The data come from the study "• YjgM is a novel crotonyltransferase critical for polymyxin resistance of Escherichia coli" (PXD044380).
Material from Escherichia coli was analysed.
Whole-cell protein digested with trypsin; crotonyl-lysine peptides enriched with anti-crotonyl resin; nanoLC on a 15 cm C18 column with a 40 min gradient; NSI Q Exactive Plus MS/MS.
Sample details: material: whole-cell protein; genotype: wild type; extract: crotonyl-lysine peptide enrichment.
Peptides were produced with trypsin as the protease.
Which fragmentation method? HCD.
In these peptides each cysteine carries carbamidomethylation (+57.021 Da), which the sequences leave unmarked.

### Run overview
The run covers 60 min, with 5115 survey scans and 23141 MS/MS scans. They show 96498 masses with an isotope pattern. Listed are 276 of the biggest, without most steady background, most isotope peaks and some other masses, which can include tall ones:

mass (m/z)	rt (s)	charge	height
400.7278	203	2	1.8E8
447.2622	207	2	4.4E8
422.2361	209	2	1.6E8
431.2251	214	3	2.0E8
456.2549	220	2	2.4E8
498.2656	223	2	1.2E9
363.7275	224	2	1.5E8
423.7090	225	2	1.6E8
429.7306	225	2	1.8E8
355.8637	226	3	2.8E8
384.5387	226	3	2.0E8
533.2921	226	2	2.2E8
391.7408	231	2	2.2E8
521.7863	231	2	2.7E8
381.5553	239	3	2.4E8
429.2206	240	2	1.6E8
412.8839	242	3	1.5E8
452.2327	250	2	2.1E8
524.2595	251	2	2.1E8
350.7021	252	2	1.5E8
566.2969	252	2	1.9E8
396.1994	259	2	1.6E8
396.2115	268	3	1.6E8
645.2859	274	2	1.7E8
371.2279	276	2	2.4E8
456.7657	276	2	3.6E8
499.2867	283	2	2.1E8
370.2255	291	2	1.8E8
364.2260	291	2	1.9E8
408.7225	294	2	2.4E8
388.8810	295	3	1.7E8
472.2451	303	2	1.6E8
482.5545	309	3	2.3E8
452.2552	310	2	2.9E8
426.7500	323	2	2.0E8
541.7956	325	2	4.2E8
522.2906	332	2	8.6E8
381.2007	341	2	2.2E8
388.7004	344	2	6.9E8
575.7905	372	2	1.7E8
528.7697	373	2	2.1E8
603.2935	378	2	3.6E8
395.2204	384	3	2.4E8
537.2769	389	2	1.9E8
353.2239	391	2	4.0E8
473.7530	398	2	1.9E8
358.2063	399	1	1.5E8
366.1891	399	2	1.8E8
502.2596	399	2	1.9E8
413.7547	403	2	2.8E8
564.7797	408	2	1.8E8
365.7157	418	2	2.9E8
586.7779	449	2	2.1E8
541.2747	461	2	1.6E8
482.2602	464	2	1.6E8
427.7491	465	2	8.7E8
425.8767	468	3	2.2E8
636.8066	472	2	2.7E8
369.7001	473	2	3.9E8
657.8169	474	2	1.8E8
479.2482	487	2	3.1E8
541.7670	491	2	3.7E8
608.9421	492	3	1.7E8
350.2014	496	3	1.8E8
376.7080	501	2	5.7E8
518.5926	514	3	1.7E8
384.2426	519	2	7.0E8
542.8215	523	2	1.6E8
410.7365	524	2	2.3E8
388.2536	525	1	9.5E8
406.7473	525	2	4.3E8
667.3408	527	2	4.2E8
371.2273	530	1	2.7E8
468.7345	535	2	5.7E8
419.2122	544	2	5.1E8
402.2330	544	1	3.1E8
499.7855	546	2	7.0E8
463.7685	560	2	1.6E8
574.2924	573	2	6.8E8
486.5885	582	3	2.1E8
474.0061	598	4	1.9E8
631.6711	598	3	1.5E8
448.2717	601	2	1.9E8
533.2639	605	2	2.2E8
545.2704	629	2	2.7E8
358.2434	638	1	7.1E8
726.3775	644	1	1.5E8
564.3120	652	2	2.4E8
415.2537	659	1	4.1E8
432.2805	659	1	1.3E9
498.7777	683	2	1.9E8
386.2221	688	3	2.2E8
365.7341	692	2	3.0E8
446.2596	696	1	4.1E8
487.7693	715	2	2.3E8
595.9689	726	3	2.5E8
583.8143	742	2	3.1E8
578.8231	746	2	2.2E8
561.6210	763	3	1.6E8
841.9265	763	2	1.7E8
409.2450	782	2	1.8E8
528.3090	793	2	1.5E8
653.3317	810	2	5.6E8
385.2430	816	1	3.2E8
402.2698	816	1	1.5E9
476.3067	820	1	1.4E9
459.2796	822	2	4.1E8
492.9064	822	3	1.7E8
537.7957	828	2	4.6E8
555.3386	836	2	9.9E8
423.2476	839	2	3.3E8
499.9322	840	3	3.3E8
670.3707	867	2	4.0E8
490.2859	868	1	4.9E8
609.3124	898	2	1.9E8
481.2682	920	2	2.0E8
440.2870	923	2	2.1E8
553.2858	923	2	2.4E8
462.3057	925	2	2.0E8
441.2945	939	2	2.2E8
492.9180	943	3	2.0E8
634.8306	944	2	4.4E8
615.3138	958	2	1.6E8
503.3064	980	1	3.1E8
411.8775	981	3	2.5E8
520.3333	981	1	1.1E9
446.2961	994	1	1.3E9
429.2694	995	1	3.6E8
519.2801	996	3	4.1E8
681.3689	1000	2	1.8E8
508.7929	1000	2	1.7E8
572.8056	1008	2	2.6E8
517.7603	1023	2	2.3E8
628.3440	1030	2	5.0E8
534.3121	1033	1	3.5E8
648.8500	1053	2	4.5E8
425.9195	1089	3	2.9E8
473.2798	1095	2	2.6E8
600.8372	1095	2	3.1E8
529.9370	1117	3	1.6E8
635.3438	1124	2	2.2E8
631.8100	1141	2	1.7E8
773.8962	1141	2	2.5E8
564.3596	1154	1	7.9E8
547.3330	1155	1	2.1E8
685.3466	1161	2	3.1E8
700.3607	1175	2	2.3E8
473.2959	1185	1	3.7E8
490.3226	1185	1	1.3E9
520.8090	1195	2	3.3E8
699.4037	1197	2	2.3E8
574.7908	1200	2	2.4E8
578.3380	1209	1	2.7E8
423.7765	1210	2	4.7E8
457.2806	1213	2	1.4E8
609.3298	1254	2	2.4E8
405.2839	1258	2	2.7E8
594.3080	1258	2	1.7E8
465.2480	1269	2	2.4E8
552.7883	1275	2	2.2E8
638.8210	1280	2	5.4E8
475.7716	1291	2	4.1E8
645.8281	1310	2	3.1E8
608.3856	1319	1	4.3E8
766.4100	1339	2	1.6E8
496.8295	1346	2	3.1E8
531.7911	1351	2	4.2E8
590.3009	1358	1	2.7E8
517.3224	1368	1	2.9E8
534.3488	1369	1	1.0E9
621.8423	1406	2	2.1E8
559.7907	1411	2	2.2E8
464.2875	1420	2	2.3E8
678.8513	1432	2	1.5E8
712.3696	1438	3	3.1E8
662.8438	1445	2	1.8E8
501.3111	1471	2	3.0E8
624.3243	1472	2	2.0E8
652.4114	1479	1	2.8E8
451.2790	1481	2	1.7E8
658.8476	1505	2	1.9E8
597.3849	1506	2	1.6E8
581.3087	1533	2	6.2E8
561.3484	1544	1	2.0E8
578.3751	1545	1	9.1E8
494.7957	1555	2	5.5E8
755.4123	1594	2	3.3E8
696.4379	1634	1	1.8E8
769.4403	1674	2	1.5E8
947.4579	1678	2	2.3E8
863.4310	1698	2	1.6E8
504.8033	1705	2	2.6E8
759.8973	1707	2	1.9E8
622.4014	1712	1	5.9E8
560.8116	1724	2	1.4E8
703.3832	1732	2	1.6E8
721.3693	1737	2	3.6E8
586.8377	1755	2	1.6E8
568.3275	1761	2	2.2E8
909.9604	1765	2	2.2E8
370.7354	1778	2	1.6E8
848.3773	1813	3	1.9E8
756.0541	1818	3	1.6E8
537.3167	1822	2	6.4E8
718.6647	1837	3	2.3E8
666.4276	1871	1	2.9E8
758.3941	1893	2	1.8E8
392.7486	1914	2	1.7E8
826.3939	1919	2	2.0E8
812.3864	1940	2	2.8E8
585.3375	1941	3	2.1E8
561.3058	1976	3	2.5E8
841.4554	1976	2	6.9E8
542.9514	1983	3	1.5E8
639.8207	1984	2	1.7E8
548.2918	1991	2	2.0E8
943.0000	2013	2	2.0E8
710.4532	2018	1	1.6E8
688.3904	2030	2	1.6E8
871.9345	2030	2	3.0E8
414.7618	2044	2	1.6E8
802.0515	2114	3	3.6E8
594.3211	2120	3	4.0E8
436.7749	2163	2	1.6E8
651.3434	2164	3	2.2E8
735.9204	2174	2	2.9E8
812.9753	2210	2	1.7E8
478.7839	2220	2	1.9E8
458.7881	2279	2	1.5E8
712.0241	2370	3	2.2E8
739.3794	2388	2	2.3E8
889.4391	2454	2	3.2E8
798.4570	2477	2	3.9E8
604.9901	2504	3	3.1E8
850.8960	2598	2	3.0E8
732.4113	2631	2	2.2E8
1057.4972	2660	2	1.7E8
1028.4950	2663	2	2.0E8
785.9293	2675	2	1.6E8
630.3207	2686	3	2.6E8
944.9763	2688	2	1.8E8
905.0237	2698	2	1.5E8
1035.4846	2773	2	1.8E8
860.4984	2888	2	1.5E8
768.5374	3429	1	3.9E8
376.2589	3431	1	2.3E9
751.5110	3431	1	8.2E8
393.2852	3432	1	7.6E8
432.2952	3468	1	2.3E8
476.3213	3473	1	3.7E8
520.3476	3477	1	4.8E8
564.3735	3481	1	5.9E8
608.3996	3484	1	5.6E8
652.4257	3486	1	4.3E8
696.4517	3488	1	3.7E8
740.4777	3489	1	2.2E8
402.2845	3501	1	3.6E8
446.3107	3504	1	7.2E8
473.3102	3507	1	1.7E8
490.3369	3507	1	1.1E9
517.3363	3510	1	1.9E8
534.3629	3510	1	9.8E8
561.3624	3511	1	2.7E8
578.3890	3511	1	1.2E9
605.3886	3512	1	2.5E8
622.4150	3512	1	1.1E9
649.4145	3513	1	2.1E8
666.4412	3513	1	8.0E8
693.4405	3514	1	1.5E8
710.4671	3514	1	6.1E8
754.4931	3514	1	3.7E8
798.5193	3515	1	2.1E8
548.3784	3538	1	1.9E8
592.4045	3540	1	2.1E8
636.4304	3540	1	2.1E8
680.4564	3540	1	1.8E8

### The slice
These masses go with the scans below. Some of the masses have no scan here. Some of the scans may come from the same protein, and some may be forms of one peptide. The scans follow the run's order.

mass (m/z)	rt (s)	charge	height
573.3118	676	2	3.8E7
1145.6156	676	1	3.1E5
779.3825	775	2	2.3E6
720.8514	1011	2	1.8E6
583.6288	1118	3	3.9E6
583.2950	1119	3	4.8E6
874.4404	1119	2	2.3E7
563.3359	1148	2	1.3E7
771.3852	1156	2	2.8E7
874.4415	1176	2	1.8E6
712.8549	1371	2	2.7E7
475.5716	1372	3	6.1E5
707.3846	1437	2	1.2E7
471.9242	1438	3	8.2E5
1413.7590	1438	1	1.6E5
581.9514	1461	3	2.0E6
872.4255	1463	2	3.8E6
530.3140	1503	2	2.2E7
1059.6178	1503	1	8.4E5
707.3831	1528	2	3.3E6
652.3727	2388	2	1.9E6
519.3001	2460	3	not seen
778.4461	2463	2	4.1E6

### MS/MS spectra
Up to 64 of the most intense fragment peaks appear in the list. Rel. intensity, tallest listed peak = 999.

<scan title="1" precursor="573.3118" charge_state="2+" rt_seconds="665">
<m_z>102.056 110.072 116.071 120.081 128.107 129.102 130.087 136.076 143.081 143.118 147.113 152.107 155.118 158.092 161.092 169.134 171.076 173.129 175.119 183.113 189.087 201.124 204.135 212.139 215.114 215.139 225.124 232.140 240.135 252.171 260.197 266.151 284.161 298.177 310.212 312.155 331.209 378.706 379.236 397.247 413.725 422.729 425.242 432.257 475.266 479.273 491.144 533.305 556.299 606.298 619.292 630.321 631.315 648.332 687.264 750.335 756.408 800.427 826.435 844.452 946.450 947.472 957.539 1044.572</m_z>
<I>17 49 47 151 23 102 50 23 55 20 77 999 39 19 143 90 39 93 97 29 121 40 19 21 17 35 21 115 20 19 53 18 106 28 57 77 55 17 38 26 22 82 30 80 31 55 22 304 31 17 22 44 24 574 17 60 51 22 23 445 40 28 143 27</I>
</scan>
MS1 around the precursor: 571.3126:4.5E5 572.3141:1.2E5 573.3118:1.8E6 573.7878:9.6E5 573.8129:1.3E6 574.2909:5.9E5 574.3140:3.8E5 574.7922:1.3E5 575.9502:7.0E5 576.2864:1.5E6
Possible identities:
1. TSLK[Crotonyl]DTTVGR (confidence 99%)
Identified fragments: y1 175.119, y2 232.140, y3 331.209, y4 432.257, y5 533.305, y6 648.332, y7 844.452, y7++ 422.729, y8 957.539, y8++ 479.273, y9 1044.572, b2 189.087, y1-NH3 158.092, y2-NH3 215.114, y6-H2O 630.321, y7-H2O 826.435, y7-H2O++ 413.725, b2-H2O 171.076, b3-H2O 284.161, a2 161.092, internal SL-CO 173.129, internal SL-H2O 183.113, internal SL 201.124, internal LK[Crotonyl] 310.212, internal K[Crotonyl]D 312.155, internal SLK[Crotonyl]-H2O 379.236, internal SLK[Crotonyl] 397.247, internal LK[Crotonyl]D 425.242

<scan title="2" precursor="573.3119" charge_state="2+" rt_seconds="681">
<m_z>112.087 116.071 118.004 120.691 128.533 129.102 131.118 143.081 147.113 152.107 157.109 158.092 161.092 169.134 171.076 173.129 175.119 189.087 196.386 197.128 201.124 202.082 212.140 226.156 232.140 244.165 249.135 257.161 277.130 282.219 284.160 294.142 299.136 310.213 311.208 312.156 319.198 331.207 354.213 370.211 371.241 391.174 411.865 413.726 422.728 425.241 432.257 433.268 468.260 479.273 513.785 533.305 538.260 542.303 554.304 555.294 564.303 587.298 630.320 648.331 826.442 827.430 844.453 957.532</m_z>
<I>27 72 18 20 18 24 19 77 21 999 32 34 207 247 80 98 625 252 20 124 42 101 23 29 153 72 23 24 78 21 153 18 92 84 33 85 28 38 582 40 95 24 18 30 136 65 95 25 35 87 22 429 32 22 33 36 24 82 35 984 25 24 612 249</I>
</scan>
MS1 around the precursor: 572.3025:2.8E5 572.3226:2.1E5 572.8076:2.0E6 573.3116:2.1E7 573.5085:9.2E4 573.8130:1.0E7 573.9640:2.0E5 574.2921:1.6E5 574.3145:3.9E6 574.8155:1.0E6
Same precursor as scan 1 and at about the same time. The peaks in common include that scan's y3, y4, y5, y6, y7, y7++, y8 and y8++.
Possible identities:
1. TSLK[Crotonyl]DTTVGR (confidence 99%)
Identified fragments: y1 175.119, y2 232.140, y3 331.207, y4 432.257, y5 533.305, y6 648.331, y7 844.453, y7++ 422.728, y8 957.532, y8++ 479.273, b2 189.087, y1-H2O 157.109, y1-NH3 158.092, y6-H2O 630.320, y7-H2O 826.442, y7-NH3 827.430, y7-H2O++ 413.726, y9-H2O++ 513.785, b2-H2O 171.076, b3-H2O 284.160, a2 161.092, prec-H2O++ 564.303, internal SL-CO 173.129, internal SL 201.124, internal LK[Crotonyl]-CO 282.219, internal LK[Crotonyl] 310.213, internal K[Crotonyl]D 312.156, internal LK[Crotonyl]D 425.241, imm. R-NH3 112.087

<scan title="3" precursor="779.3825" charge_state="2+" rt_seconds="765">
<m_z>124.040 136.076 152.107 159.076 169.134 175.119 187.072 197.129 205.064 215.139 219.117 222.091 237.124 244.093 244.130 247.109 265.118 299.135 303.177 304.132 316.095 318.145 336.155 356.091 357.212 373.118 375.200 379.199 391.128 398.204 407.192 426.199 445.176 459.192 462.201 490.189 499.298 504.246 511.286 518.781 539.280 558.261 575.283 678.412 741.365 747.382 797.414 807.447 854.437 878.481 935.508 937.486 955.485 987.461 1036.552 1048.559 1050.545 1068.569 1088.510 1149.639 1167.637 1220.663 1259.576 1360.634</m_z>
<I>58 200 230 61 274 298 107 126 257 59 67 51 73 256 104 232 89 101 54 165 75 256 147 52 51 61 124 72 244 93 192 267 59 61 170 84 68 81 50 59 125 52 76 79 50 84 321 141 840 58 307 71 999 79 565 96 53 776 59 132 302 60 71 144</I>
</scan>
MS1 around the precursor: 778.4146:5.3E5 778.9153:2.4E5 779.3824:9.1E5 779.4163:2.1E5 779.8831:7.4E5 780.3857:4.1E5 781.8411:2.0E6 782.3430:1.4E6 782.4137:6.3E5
Possible identities:
1. GEGM[Oxidation]VLTGPK[Crotonyl]EAER (confidence 99%)
Identified fragments: y1 175.119, y3 375.200, y4 504.246, y6 797.414, y7 854.437, y8 955.485, y9 1068.569, y10 1167.637, b2 187.072, b3 244.093, b4 391.128, b4-H2O 373.118, b5-CH4SO 426.199, b6-CH4SO 539.280, a2 159.076, prec-CH4SO++ 747.382, internal LT-H2O 197.129, internal GM[Oxidation] 205.064, internal LT 215.139, internal GM[Oxidation]V 304.132

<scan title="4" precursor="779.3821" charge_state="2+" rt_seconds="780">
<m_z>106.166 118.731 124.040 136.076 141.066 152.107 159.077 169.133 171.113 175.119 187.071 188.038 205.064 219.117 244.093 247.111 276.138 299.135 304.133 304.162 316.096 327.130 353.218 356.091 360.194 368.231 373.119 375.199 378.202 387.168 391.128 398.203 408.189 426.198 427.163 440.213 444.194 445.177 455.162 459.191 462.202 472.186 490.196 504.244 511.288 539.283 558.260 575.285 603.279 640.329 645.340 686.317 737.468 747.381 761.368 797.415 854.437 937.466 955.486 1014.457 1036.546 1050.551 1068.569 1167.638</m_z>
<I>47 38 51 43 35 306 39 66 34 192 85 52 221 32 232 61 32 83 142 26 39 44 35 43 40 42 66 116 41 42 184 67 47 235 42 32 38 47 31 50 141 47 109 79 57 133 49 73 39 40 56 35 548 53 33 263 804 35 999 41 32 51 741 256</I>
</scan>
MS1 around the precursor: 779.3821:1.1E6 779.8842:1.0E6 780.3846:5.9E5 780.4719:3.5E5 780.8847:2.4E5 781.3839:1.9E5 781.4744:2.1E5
Same precursor as scan 3 and at about the same time. Shared peaks include scan 3's y1, y3, y4, y6, y7, y8, y9 and y10.
Possible identities:
1. GEGM[Oxidation]VLTGPK[Crotonyl]EAER (confidence 99%)
Identified fragments: y1 175.119, y2 304.162, y3 375.199, y4 504.244, y6 797.415, y7 854.437, y8 955.486, y9 1068.569, y10 1167.638, b2 187.071, b3 244.093, b4 391.128, b5 490.196, b6 603.279, y8-H2O 937.466, y9-H2O 1050.551, b4-CH4SO 327.130, b4-H2O 373.119, b5-CH4SO 426.198, b5-H2O 472.186, b6-CH4SO 539.283, b7-CH4SO 640.329, b7-H2O 686.317, a2 159.077, a5 462.202, a6 575.285, prec-CH4SO++ 747.381, internal GM[Oxidation] 205.064, internal M[Oxidation]V-CO 219.117, internal M[Oxidation]V 247.111, internal GM[Oxidation]V 304.133, internal M[Oxidation]VL 360.194

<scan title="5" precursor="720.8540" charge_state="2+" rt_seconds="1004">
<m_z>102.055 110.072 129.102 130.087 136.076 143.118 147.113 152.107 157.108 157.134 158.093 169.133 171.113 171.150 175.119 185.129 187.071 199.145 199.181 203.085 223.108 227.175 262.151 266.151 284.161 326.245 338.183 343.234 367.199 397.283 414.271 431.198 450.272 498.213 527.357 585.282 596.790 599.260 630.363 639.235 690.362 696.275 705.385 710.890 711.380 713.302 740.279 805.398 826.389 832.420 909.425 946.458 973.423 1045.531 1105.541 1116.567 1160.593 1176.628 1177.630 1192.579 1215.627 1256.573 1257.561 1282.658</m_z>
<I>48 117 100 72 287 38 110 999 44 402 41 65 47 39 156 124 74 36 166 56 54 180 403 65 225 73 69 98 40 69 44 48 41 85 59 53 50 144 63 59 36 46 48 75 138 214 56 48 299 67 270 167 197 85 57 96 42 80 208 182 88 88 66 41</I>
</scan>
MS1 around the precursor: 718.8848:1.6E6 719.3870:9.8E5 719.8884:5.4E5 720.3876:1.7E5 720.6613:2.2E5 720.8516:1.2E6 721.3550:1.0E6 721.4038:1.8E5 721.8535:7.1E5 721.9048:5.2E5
Possible identities:
1. AISK[Crotonyl]M[Oxidation]LNTCYR (confidence 99%)
Identified fragments: y1 175.119, y2 338.183, y3 498.213, y4 599.260, y5 713.302, y6 826.389, y7 973.423, y8++ 585.282, y9 1256.573, b2 185.129, y1-H2O 157.108, y1-NH3 158.093, y5-NH3 696.275, y7-CH4SO 909.425, y8-CH4SO 1105.541, y9-CH4SO 1192.579, b4-H2O 450.272, b6-NH3 711.380, a2 157.134, internal SK[Crotonyl]M[Oxidation] 431.198, imm. Y 136.076

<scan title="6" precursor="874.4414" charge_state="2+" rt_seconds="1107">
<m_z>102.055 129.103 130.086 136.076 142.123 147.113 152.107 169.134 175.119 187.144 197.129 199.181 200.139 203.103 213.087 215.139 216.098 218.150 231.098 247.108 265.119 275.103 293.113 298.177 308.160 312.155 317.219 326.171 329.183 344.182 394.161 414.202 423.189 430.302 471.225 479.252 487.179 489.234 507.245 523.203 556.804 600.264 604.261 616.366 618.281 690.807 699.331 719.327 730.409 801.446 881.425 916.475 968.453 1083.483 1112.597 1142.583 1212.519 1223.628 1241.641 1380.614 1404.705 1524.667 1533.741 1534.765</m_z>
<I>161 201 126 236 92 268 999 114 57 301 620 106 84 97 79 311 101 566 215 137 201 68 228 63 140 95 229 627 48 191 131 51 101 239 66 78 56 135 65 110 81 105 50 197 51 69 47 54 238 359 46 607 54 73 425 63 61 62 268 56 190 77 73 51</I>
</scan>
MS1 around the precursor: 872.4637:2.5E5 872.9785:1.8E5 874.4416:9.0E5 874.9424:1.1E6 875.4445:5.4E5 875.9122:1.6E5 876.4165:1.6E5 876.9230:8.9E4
Possible identities:
1. ITEYEK[Crotonyl]DANGELVAK (confidence 99%)
Identified fragments: y1 147.113, y2 218.150, y3 317.219, y4 430.302, y6 616.366, y7 730.409, y8 801.446, y9 916.475, y10 1112.597, y10++ 556.804, y11 1241.641, y12 1404.705, y13 1533.741, b2 215.139, b3 344.182, b4 507.245, y1-H2O 129.103, y1-NH3 130.086, y2-H2O 200.139, y11-H2O 1223.628, b2-H2O 197.129, b3-H2O 326.171, b4-H2O 489.234, b5-H2O 618.281, a2 187.144, a4 479.252, internal TE-CO 203.103, internal TE-H2O 213.087, internal TE 231.098, internal EY-CO 265.119, internal EY-H2O 275.103, internal EY 293.113, internal K[Crotonyl]D 312.155, internal TEY 394.161, internal NGEL 414.202, internal TEYE 523.203, internal YEK[Crotonyl]D 604.261, imm. E 102.055, imm. Y 136.076

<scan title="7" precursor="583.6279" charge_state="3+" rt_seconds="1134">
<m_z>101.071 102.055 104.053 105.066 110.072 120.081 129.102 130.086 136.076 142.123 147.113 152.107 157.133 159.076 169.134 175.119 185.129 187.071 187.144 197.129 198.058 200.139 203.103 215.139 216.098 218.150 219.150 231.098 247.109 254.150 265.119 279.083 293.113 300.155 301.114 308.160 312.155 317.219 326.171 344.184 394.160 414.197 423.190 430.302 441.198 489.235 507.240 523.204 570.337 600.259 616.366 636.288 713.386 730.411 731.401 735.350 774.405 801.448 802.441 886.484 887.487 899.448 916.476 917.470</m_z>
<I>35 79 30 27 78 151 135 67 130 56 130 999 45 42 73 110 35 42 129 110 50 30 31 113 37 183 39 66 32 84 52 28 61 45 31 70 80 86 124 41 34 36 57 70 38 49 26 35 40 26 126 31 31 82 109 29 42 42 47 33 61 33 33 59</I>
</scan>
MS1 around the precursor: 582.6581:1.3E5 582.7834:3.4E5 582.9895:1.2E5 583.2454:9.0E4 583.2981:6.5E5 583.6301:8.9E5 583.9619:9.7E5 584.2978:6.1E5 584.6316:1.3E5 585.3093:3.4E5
Possible identities:
1. ITEYEK[Crotonyl]DANGELVAK at M+1 (confidence 75%)
2. ITEYEK[Crotonyl]DAN[Deamidated]GELVAK (confidence 15%)
Identified fragments, taking the likeliest candidate: y1 147.113, y2 218.150, y3 317.219, y4 430.302, y6 616.366, y7 730.411, y8 801.448, y9 916.476, b2 215.139, b3 344.184, b5 636.288, y1-H2O 129.102, y1-NH3 130.086, y2-H2O 200.139, y7-NH3 713.386, y9-NH3 899.448, b2-H2O 197.129, b3-H2O 326.171, b4-H2O 489.235, a2 187.144, internal GEL 300.155, internal DAN 301.114, internal TEY 394.160, internal NGEL 414.197, internal EK[Crotonyl]D-H2O 423.190, internal EK[Crotonyl]D 441.198, internal TEYE 523.204, imm. E 102.055, imm. Y 136.076

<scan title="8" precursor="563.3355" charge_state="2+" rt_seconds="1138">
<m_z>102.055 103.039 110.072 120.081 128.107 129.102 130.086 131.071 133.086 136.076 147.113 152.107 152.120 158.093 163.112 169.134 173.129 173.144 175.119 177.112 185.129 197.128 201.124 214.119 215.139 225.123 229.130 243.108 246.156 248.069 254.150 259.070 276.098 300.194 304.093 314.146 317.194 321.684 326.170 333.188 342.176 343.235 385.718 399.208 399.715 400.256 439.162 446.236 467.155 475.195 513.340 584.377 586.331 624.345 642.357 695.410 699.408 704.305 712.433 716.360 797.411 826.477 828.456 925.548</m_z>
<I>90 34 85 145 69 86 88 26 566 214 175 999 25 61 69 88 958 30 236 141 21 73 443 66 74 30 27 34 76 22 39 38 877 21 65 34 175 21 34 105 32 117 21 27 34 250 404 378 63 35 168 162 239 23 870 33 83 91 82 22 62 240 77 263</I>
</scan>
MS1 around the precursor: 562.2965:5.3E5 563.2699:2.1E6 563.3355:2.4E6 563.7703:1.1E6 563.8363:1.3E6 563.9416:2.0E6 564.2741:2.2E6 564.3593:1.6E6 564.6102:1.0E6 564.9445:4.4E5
Possible identities:
1. SIVNQALGK[Crotonyl]K (confidence 90%)
Identified fragments: y1 147.113, y2 343.235, y3 400.256, y4 513.340, y5 584.377, y6 712.433, y7 826.477, y8 925.548, b2 201.124, b3 300.194, y1-H2O 129.102, y1-NH3 130.086, y6-NH3 695.410, a2 173.129, internal NQA 314.146, internal VNQ 342.176

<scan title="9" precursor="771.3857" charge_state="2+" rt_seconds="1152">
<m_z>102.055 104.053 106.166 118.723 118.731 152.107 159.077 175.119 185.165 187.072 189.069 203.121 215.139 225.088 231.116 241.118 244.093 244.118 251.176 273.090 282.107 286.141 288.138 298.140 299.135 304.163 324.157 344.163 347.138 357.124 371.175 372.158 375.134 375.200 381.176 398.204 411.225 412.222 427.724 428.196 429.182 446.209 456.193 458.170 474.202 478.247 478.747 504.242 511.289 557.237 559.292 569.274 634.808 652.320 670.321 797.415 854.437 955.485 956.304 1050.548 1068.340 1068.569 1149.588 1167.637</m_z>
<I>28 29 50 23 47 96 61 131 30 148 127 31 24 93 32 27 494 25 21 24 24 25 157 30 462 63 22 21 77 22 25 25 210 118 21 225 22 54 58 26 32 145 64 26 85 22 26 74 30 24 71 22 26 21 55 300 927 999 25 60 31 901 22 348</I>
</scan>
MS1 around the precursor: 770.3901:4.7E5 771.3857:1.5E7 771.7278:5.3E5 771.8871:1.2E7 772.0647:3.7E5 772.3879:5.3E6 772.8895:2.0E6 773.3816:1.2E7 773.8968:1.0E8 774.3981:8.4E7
Relative to scan 4, this peptide measures about 15.99 Da lighter. Shared peaks include scan 4's y2, y3, y4, y6, y7, y8, y9 and y10. Moved by the same mass: that scan's b4 to 375.134, b5 to 474.202.
Possible identities:
1. GEGMVLTGPK[Crotonyl]EAER (confidence 99%)
Identified fragments: y1 175.119, y2 304.163, y3 375.200, y4 504.242, y6 797.415, y7 854.437, y7++ 427.724, y8 955.485, y8++ 478.247, y9 1068.569, y10 1167.637, b2 187.072, b3 244.093, b4 375.134, b5 474.202, b4-H2O 357.124, b5-H2O 456.193, b6-H2O 569.274, b7-H2O 670.321, a2 159.077, a4 347.138, a5 446.209, internal GM 189.069, internal MV-CO 203.121, internal LT 215.139, internal MV 231.116, internal GMV 288.138, imm. E 102.055, imm. M 104.053, y8++ 13C 478.747

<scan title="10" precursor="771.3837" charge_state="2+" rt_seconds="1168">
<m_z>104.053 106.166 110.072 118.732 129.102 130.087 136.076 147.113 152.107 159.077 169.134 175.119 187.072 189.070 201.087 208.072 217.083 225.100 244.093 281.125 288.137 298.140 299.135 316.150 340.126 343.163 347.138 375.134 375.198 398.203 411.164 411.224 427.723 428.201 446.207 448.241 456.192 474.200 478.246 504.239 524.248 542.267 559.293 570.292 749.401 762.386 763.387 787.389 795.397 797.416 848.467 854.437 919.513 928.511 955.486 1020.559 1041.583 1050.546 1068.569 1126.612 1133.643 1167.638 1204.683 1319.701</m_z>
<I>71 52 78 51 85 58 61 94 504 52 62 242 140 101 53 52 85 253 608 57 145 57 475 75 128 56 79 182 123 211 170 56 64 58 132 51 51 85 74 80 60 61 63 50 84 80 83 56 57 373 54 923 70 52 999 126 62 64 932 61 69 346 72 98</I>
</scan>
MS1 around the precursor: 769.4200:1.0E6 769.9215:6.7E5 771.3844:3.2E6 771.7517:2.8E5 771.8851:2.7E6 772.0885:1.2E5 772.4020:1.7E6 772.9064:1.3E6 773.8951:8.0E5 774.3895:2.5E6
Same precursor as scan 9 and at about the same time. The peaks in common include scan 9's y4, y6, y7, y7++, y8, y8++, y9 and y10.
Possible identities:
1. GEGMVLTGPK[Crotonyl]EAER (confidence 99%)
Identified fragments: y1 175.119, y3 375.198, y4 504.239, y6 797.416, y7 854.437, y7++ 427.723, y8 955.486, y8++ 478.246, y9 1068.569, y10 1167.638, b2 187.072, b3 244.093, b4 375.134, b5 474.200, b5-H2O 456.192, a2 159.077, a4 347.138, a5 446.207, prec-H2O++ 762.386, internal GM 189.070, internal EA 201.087, internal GMV 288.137, imm. M 104.053

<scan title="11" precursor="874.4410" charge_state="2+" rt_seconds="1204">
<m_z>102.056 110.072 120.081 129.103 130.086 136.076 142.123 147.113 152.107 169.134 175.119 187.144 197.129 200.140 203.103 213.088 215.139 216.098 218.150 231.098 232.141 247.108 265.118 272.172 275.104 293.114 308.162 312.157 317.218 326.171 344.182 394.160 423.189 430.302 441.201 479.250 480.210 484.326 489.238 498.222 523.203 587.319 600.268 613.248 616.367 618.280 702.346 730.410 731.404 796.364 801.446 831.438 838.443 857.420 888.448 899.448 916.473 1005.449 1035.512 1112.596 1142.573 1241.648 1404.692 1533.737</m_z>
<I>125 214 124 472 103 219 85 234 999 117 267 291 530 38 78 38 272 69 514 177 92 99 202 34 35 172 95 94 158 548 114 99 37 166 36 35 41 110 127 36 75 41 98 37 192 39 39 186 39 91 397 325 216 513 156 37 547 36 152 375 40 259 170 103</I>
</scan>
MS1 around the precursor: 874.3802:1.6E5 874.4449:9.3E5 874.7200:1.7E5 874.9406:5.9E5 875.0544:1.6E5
Same precursor as scan 6, but 2 min later. Recurring here: that scan's y6, y7, y8, y9, y10, y11, y12 and y13.
Possible identities:
1. ITEYEK[Crotonyl]DANGELVAK (confidence 99%)
Identified fragments: y1 147.113, y2 218.150, y3 317.218, y4 430.302, y6 616.367, y7 730.410, y8 801.446, y9 916.473, y10 1112.596, y11 1241.648, y12 1404.692, y13 1533.737, b2 215.139, b3 344.182, y1-H2O 129.103, y1-NH3 130.086, y2-H2O 200.140, y9-NH3 899.448, b2-H2O 197.129, b3-H2O 326.171, b4-H2O 489.238, b5-H2O 618.280, a2 187.144, internal TE-CO 203.103, internal TE-H2O 213.088, internal TE 231.098, internal EY-CO 265.118, internal EY-H2O 275.104, internal EY 293.114, internal K[Crotonyl]D 312.157, internal TEY 394.160, internal EK[Crotonyl]D-H2O 423.189, internal EK[Crotonyl]D 441.201, internal TEYE 523.203, imm. E 102.056, imm. Y 136.076

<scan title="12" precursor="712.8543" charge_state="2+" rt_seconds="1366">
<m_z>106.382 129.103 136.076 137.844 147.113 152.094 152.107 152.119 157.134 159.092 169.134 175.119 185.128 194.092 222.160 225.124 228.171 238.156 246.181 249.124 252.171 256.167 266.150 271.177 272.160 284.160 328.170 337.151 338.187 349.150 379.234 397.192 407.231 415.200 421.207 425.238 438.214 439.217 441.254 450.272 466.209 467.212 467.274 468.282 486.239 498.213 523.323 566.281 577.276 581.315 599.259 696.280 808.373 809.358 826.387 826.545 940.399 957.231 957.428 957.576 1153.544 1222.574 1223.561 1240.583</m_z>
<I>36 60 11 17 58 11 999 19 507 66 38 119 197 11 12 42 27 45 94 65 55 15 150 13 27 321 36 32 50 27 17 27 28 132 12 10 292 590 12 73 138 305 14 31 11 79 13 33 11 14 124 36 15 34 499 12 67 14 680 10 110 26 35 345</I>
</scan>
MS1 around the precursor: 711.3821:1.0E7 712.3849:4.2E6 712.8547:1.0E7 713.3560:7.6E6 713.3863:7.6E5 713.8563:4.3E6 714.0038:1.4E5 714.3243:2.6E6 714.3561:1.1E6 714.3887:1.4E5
Relative to scan 5, this peptide measures about 16.00 Da lighter. Recurring here: that scan's b2, y1, y3, y4 and y6. Moved by the same mass, divided by the ion's charge: scan 5's y7 to 957.428, y8++ to 577.276, y9 to 1240.583.
Possible identities:
1. AISK[Crotonyl]MLNTCYR (confidence 99%)
Identified fragments: y1 175.119, y3 498.213, y4 599.259, y6 826.387, y7 957.428, y8 1153.544, y8++ 577.276, y9 1240.583, b2 185.128, b3 272.160, b4 468.282, y5-NH3 696.280, y6-H2O 808.373, y6-NH3 809.358, y7-NH3 940.399, y9-H2O 1222.574, y9-NH3 1223.561, b4-H2O 450.272, b5-H2O 581.315, a2 157.134, internal SK[Crotonyl]-CO 256.167, internal SK[Crotonyl]-H2O 266.150, internal SK[Crotonyl] 284.160, internal K[Crotonyl]M 328.170, internal SK[Crotonyl]M-H2O 397.192, internal SK[Crotonyl]M 415.200, internal K[Crotonyl]ML 441.254, imm. Y 136.076

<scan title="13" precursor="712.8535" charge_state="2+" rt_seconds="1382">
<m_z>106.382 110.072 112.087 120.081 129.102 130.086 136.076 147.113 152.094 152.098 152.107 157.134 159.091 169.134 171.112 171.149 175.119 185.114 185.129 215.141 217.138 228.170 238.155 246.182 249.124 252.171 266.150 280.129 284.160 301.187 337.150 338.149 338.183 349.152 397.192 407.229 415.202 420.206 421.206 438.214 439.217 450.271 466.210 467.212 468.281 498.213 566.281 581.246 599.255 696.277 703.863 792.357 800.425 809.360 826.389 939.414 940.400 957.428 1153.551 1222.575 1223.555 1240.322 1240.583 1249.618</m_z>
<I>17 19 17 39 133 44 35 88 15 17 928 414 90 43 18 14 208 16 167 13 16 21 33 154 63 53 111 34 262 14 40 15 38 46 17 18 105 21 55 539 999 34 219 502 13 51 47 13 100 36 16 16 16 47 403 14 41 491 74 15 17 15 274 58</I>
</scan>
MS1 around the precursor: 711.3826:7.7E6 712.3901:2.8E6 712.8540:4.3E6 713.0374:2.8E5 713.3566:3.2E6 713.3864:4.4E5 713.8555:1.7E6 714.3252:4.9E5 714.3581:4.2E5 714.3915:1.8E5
The same precursor as scan 12 and at about the same time. Recurring here: that scan's b4, y1, y3, y4, y6, y7, y8 and y9.
Possible identities:
1. AISK[Crotonyl]MLNTCYR (confidence 99%)
Identified fragments: y1 175.119, y2 338.183, y3 498.213, y4 599.255, y6 826.389, y7 957.428, y8 1153.551, y9 1240.583, b2 185.129, b4 468.281, y4-H2O 581.246, y5-NH3 696.277, y6-NH3 809.360, y7-H2O 939.414, y7-NH3 940.400, y9-H2O 1222.575, y9-NH3 1223.555, b4-H2O 450.271, a2 157.134, internal SK[Crotonyl]M-H2O 397.192, internal SK[Crotonyl]M 415.202, imm. R-NH3 112.087, imm. Y 136.076

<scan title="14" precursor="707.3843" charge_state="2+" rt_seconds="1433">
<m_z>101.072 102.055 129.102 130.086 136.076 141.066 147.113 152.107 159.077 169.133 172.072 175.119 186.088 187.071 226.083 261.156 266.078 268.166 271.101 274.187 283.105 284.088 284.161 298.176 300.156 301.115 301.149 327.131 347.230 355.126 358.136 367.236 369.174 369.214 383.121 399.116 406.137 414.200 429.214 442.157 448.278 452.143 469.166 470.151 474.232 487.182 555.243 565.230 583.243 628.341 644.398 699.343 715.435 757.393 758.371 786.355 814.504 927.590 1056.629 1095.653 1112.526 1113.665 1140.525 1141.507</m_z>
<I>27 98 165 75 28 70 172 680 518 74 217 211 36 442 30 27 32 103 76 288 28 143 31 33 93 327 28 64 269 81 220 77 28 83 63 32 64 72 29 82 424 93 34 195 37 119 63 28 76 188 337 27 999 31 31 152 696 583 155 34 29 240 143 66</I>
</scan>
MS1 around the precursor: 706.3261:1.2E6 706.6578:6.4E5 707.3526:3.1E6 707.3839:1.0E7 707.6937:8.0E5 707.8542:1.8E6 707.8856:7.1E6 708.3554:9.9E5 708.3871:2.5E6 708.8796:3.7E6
Possible identities:
1. DANGELVAK[Crotonyl]TSLK (confidence 99%)
Identified fragments: y1 147.113, y3 347.230, y4 448.278, y5 644.398, y6 715.435, y7 814.504, y8 927.590, y9 1056.629, b2 187.071, b3 301.115, b4 358.136, b5 487.182, y1-H2O 129.102, y1-NH3 130.086, b3-H2O 283.105, b3-NH3 284.088, b5-H2O 469.166, b5-NH3 470.151, b6-NH3 583.243, a2 159.077, internal NG 172.072, internal AN 186.088, internal AK[Crotonyl] 268.166, internal K[Crotonyl]T 298.176, internal GEL 300.156, internal VAK[Crotonyl] 367.236, internal AK[Crotonyl]T 369.214, internal NGEL 414.200, imm. E 102.055

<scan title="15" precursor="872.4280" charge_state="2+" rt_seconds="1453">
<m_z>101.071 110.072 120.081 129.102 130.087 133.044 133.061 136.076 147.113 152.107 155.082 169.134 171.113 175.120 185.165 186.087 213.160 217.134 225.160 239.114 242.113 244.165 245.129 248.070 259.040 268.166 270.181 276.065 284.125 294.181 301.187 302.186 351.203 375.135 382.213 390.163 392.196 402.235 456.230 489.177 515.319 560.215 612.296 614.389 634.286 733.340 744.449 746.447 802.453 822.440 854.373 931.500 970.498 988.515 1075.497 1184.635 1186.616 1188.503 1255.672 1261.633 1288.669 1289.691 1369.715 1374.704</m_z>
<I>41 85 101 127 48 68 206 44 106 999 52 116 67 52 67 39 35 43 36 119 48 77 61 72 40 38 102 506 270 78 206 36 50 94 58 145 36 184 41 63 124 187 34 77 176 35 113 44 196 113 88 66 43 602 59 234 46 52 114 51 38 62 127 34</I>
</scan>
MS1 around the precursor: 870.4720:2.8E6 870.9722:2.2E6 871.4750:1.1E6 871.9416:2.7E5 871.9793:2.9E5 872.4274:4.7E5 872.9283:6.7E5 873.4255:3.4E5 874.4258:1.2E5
Possible identities:
1. DCVNAK[Crotonyl]GEGMVLTGPK (confidence 99%)
Identified fragments: y1 147.113, y2 244.165, y3 301.187, y4 402.235, y5 515.319, y6 614.389, y8 802.453, y9 931.500, y10 988.515, y11 1184.635, y12 1255.672, y13 1369.715, b2 276.065, b3 375.135, b4 489.177, b5 560.215, y1-H2O 129.102, y1-NH3 130.087, y10-H2O 970.498, a2 248.070, internal GP 155.082, internal VL-CO 185.165, internal NA 186.087, internal VL 213.160, internal AK[Crotonyl] 268.166, imm. C(cam) 133.044

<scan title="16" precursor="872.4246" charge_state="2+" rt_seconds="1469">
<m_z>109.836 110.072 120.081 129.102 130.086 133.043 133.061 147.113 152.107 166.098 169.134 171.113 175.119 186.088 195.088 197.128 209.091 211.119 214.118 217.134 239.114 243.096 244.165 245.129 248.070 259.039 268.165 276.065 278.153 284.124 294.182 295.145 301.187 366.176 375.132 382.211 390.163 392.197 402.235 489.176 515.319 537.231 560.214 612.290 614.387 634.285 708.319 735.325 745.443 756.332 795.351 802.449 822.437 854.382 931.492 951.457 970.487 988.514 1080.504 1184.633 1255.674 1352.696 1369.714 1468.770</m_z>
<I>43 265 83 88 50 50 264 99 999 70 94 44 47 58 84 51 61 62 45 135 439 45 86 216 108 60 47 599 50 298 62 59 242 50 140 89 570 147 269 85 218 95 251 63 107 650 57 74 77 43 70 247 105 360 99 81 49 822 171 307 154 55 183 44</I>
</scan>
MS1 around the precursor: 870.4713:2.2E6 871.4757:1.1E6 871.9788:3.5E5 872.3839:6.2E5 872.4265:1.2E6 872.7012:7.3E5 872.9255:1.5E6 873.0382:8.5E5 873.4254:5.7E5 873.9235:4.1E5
Same precursor as scan 15 and at about the same time. Recurring here: that scan's y5, y6, y8, y9, y10, y11, y12 and y13.
Possible identities:
1. DCVNAK[Crotonyl]GEGMVLTGPK (confidence 99%)
Identified fragments: y1 147.113, y2 244.165, y3 301.187, y4 402.235, y5 515.319, y6 614.387, y8 802.449, y9 931.492, y10 988.514, y11 1184.633, y12 1255.674, y13 1369.714, y14 1468.770, b2 276.065, b3 375.132, b4 489.176, b5 560.214, b6 756.332, y1-H2O 129.102, y1-NH3 130.086, y13-NH3 1352.696, b7-H2O 795.351, a2 248.070, internal NA 186.088, internal VN 214.118, internal AK[Crotonyl] 268.165, internal NAK[Crotonyl] 382.211, imm. C(cam) 133.043

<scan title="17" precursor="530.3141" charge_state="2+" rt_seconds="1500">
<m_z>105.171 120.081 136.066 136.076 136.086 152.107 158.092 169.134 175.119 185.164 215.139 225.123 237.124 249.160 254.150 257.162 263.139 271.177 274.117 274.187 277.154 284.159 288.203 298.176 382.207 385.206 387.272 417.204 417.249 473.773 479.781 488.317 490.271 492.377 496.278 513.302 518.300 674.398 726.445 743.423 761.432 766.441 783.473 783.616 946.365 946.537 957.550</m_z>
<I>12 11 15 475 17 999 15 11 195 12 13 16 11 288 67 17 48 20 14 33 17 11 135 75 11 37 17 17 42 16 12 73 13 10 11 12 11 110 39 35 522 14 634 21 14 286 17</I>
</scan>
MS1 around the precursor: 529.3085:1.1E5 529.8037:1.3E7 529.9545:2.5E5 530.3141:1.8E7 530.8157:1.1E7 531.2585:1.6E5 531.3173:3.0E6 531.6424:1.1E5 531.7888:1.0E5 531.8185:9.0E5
Possible identities:
1. IYGK[Crotonyl]LELR (confidence 90%)
Identified fragments: y1 175.119, y2 288.203, y3 417.249, y5 726.445, y6 783.473, y7 946.537, y7++ 473.773, b2 277.154, y1-NH3 158.092, y2-NH3 271.177, y4-NH3 513.302, y6-NH3 766.441, a2 249.160, internal GK[Crotonyl] 254.150, internal GK[Crotonyl]LE 496.278, imm. Y 136.076

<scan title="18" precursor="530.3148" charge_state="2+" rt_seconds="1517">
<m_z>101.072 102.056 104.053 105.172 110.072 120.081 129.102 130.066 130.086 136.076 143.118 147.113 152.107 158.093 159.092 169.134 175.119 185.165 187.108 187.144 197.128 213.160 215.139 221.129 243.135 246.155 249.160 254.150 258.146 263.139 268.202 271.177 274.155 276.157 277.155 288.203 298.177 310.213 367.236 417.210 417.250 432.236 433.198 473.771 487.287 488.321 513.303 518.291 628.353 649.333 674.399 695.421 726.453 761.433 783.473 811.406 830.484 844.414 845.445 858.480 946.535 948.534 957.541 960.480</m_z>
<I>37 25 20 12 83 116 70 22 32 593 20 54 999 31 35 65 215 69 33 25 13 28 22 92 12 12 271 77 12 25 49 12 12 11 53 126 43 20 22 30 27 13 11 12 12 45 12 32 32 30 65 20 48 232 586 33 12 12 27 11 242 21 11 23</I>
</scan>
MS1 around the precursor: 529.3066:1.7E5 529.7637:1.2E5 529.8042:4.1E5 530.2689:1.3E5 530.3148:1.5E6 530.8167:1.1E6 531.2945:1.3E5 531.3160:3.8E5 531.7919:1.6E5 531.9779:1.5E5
Same precursor as scan 17 and at about the same time. Shared peaks include scan 17's b2, y1, y2, y3, y5, y6, y7 and y7++.
Possible identities:
1. IYGK[Crotonyl]LELR (confidence 90%)
Identified fragments: y1 175.119, y2 288.203, y3 417.250, y5 726.453, y6 783.473, y7 946.535, y7++ 473.771, b2 277.155, y1-NH3 158.093, y2-NH3 271.177, y4-NH3 513.303, a2 249.160, internal LE-CO 215.139, internal LE 243.135, internal GK[Crotonyl] 254.150, internal K[Crotonyl]L 310.213, internal GK[Crotonyl]L 367.236, imm. E 102.056, imm. Y 136.076

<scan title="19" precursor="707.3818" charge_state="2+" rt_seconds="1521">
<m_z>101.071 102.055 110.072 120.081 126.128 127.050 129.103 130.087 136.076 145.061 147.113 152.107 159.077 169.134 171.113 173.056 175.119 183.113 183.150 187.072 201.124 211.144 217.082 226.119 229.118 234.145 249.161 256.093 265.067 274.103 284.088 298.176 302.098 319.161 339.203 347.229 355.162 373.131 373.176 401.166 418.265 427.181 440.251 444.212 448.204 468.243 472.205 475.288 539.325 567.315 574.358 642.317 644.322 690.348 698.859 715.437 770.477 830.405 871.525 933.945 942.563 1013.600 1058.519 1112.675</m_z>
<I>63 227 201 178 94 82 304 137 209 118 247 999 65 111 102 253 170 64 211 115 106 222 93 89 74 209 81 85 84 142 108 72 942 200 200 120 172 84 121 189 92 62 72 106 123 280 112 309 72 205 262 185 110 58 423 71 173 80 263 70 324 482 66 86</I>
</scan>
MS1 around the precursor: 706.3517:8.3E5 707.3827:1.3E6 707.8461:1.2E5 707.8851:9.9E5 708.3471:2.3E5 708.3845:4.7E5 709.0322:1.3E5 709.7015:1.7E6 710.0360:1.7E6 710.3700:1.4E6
The same precursor as scan 14. The peaks in common include that scan's b2, y1, y3 and y6.
Possible identities:
1. DANGELVAK[Crotonyl]TSLK (confidence 90%)
Identified fragments: y1 147.113, y3 347.229, y6 715.437, b2 187.072, y1-H2O 129.103, y1-NH3 130.087, b3-NH3 284.088, a2 159.077, prec-NH3++ 698.859, imm. E 102.055

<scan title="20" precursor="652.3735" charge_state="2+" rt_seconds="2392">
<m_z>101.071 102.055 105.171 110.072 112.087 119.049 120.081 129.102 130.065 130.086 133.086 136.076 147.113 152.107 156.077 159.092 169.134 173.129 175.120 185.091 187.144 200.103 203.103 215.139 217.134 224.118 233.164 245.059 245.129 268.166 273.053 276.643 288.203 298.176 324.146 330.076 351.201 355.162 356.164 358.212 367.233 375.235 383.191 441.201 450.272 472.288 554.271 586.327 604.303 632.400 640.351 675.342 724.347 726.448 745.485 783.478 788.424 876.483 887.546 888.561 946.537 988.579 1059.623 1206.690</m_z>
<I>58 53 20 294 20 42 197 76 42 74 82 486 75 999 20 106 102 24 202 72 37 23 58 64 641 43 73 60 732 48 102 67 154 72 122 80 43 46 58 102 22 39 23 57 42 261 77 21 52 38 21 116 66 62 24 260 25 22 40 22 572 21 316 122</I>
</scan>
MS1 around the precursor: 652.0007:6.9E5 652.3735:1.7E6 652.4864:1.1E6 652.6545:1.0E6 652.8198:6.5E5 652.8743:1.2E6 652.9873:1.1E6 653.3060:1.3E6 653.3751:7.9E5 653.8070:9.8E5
Against scan 18, the neutral mass is about 244.12 Da heavier. Recurring here: that scan's y1, y2, y5, y6 and y7.
Possible identities:
1. PFIYGK[Crotonyl]LELR (confidence 90%)
Identified fragments: y1 175.120, y2 288.203, y5 726.448, y6 783.478, y7 946.537, y8 1059.623, y9 1206.690, b2 245.129, b3 358.212, a2 217.134, internal GK[Crotonyl]L 367.233, imm. E 102.055, imm. R-NH3 112.087, imm. F 120.081, imm. Y 136.076

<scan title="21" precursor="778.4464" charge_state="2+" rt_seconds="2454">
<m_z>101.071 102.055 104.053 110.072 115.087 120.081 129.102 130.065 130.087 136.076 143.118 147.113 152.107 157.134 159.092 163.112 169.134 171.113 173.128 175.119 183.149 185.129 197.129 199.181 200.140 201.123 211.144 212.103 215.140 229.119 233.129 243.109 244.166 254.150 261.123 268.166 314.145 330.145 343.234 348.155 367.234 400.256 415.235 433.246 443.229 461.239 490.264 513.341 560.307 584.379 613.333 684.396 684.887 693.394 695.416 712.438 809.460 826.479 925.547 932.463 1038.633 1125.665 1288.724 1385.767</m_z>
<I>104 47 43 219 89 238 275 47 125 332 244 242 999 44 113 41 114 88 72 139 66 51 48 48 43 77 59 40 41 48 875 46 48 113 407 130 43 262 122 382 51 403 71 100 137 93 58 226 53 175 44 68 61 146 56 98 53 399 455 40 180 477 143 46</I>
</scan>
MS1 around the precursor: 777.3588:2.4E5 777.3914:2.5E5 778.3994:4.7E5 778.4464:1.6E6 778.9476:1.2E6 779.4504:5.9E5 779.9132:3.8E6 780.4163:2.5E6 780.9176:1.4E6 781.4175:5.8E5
Relative to scan 8, the neutral mass is about 430.22 Da heavier. The peaks in common include that scan's y1, y2, y3, y4, y5, y6, y7 and y8.
Possible identities:
1. GLPYSIVNQALGK[Crotonyl]K (confidence 99%)
Identified fragments: y1 147.113, y2 343.234, y3 400.256, y4 513.341, y5 584.379, y6 712.438, y7 826.479, y8 925.547, y9 1038.633, y10 1125.665, y11 1288.724, y12++ 693.394, b2 171.113, b3 268.166, y1-H2O 129.102, y1-NH3 130.087, y6-NH3 695.416, y7-NH3 809.460, y12-NH3++ 684.887, b6-H2O 613.333, a2 143.118, internal AL-CO 157.134, internal SI-CO 173.128, internal LP-CO 183.149, internal AL 185.129, internal SI 201.123, internal LP 211.144, internal PY-CO 233.129, internal NQ 243.109, internal GK[Crotonyl] 254.150, internal PY 261.123, internal NQA 314.145, internal PYS-H2O 330.145, internal PYS 348.155, internal LGK[Crotonyl] 367.234, internal LPYS 461.239, internal PYSIV 560.307, imm. Q 101.071, imm. Y 136.076

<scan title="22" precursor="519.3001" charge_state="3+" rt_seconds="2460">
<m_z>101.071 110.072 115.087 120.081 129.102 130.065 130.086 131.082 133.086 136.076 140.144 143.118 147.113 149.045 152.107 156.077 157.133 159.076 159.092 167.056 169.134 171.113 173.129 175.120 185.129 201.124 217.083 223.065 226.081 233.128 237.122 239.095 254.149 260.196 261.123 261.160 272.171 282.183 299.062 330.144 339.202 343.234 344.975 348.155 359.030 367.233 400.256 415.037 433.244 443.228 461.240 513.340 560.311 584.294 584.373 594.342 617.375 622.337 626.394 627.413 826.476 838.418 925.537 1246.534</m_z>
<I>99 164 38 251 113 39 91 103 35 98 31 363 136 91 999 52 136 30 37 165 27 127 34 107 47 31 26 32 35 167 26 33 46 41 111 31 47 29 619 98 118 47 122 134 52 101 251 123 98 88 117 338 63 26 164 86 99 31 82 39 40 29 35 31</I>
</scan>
The same neutral mass as scan 21, at another charge and at about the same time. The peaks in common include that scan's b2, y1, y2, y3, y4, y5, y7 and y8.
Possible identities:
1. GLPYSIVNQALGK[Crotonyl]K (confidence 99%)
Identified fragments: y1 147.113, y2 343.234, y3 400.256, y4 513.340, y5 584.373, y7 826.476, y8 925.537, b2 171.113, y1-H2O 129.102, y1-NH3 130.086, a2 143.118, internal PYS-H2O 330.144, internal PYS 348.155, internal LGK[Crotonyl] 367.233, internal LPYS 461.240, internal PYSIV 560.311, imm. Q 101.071, imm. Y 136.076

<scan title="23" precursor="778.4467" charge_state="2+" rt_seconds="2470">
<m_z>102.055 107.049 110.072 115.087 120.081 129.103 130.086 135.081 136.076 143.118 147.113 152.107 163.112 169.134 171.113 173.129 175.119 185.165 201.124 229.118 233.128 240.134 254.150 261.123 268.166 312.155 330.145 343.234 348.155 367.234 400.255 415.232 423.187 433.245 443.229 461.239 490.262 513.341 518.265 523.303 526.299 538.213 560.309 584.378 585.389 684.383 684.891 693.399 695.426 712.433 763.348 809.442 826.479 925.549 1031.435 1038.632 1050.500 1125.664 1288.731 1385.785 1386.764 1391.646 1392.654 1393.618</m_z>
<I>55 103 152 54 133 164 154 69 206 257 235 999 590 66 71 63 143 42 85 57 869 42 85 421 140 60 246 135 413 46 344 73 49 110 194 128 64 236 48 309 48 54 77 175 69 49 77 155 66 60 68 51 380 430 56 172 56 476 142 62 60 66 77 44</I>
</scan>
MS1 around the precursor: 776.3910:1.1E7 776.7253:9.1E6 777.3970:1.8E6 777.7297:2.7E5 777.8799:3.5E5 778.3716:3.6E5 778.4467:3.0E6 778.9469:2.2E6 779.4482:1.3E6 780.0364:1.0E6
The same neutral mass as scan 22, at another charge and at about the same time. Recurring here: that scan's b2, y1, y2, y3, y4, y5, y7 and y8.
Possible identities:
1. GLPYSIVNQALGK[Crotonyl]K (confidence 99%)
Identified fragments: y1 147.113, y2 343.234, y3 400.255, y4 513.341, y5 584.378, y6 712.433, y7 826.479, y8 925.549, y9 1038.632, y10 1125.664, y11 1288.731, y12 1385.785, y12++ 693.399, b2 171.113, b3 268.166, b5 518.265, y1-H2O 129.103, y1-NH3 130.086, y12-H2O++ 684.383, a2 143.118, internal PYS-H2O 330.145, internal PYS 348.155, internal LGK[Crotonyl] 367.234, internal LPYS 461.239, internal PYSIV 560.309, imm. Y 136.076, y12-H2O++ 13C 684.891

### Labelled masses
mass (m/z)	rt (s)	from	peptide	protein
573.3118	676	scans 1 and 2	TSLK[Crotonyl]DTTVGR	rpoC
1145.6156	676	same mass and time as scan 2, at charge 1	TSLK[Crotonyl]DTTVGR	rpoC
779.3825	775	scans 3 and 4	GEGM[Oxidation]VLTGPK[Crotonyl]EAER	rpoC
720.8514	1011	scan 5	AISK[Crotonyl]M[Oxidation]LNTCYR	rpoC
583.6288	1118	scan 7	ITEYEK[Crotonyl]DANGELVAK at M+1 (uncertain)	rpoC
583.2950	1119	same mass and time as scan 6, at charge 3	ITEYEK[Crotonyl]DANGELVAK	rpoC
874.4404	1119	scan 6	ITEYEK[Crotonyl]DANGELVAK	rpoC
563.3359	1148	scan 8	SIVNQALGK[Crotonyl]K	rpoC
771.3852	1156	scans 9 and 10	GEGMVLTGPK[Crotonyl]EAER	rpoC
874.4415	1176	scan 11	ITEYEK[Crotonyl]DANGELVAK	rpoC
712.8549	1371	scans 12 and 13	AISK[Crotonyl]MLNTCYR	rpoC
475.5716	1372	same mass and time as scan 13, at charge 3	AISK[Crotonyl]MLNTCYR	rpoC
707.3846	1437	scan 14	DANGELVAK[Crotonyl]TSLK	rpoC
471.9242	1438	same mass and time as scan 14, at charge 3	DANGELVAK[Crotonyl]TSLK	rpoC
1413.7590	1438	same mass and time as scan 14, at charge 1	DANGELVAK[Crotonyl]TSLK	rpoC
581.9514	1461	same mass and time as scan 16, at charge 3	DCVNAK[Crotonyl]GEGMVLTGPK	rpoC
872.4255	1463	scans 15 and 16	DCVNAK[Crotonyl]GEGMVLTGPK	rpoC
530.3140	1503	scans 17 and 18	IYGK[Crotonyl]LELR	rpoC
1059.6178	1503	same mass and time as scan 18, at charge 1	IYGK[Crotonyl]LELR	rpoC
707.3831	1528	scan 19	DANGELVAK[Crotonyl]TSLK	rpoC
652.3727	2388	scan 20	PFIYGK[Crotonyl]LELR	rpoC
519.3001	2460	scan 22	GLPYSIVNQALGK[Crotonyl]K	rpoC
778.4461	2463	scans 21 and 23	GLPYSIVNQALGK[Crotonyl]K	rpoC

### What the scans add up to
- Scans 1, 2, 3, 4, 5, 6, 7, 8, 9, 10, 11, 12, 13, 14, 15, 16, 17, 18, 19, 20, 21, 22 and 23: 10 peptides of DNA-directed RNA polymerase subunit beta' (rpoC, P0A8T8). These scans cover residues 379-388, 516-535, 552-576 and 586-610 of its 1407 residues.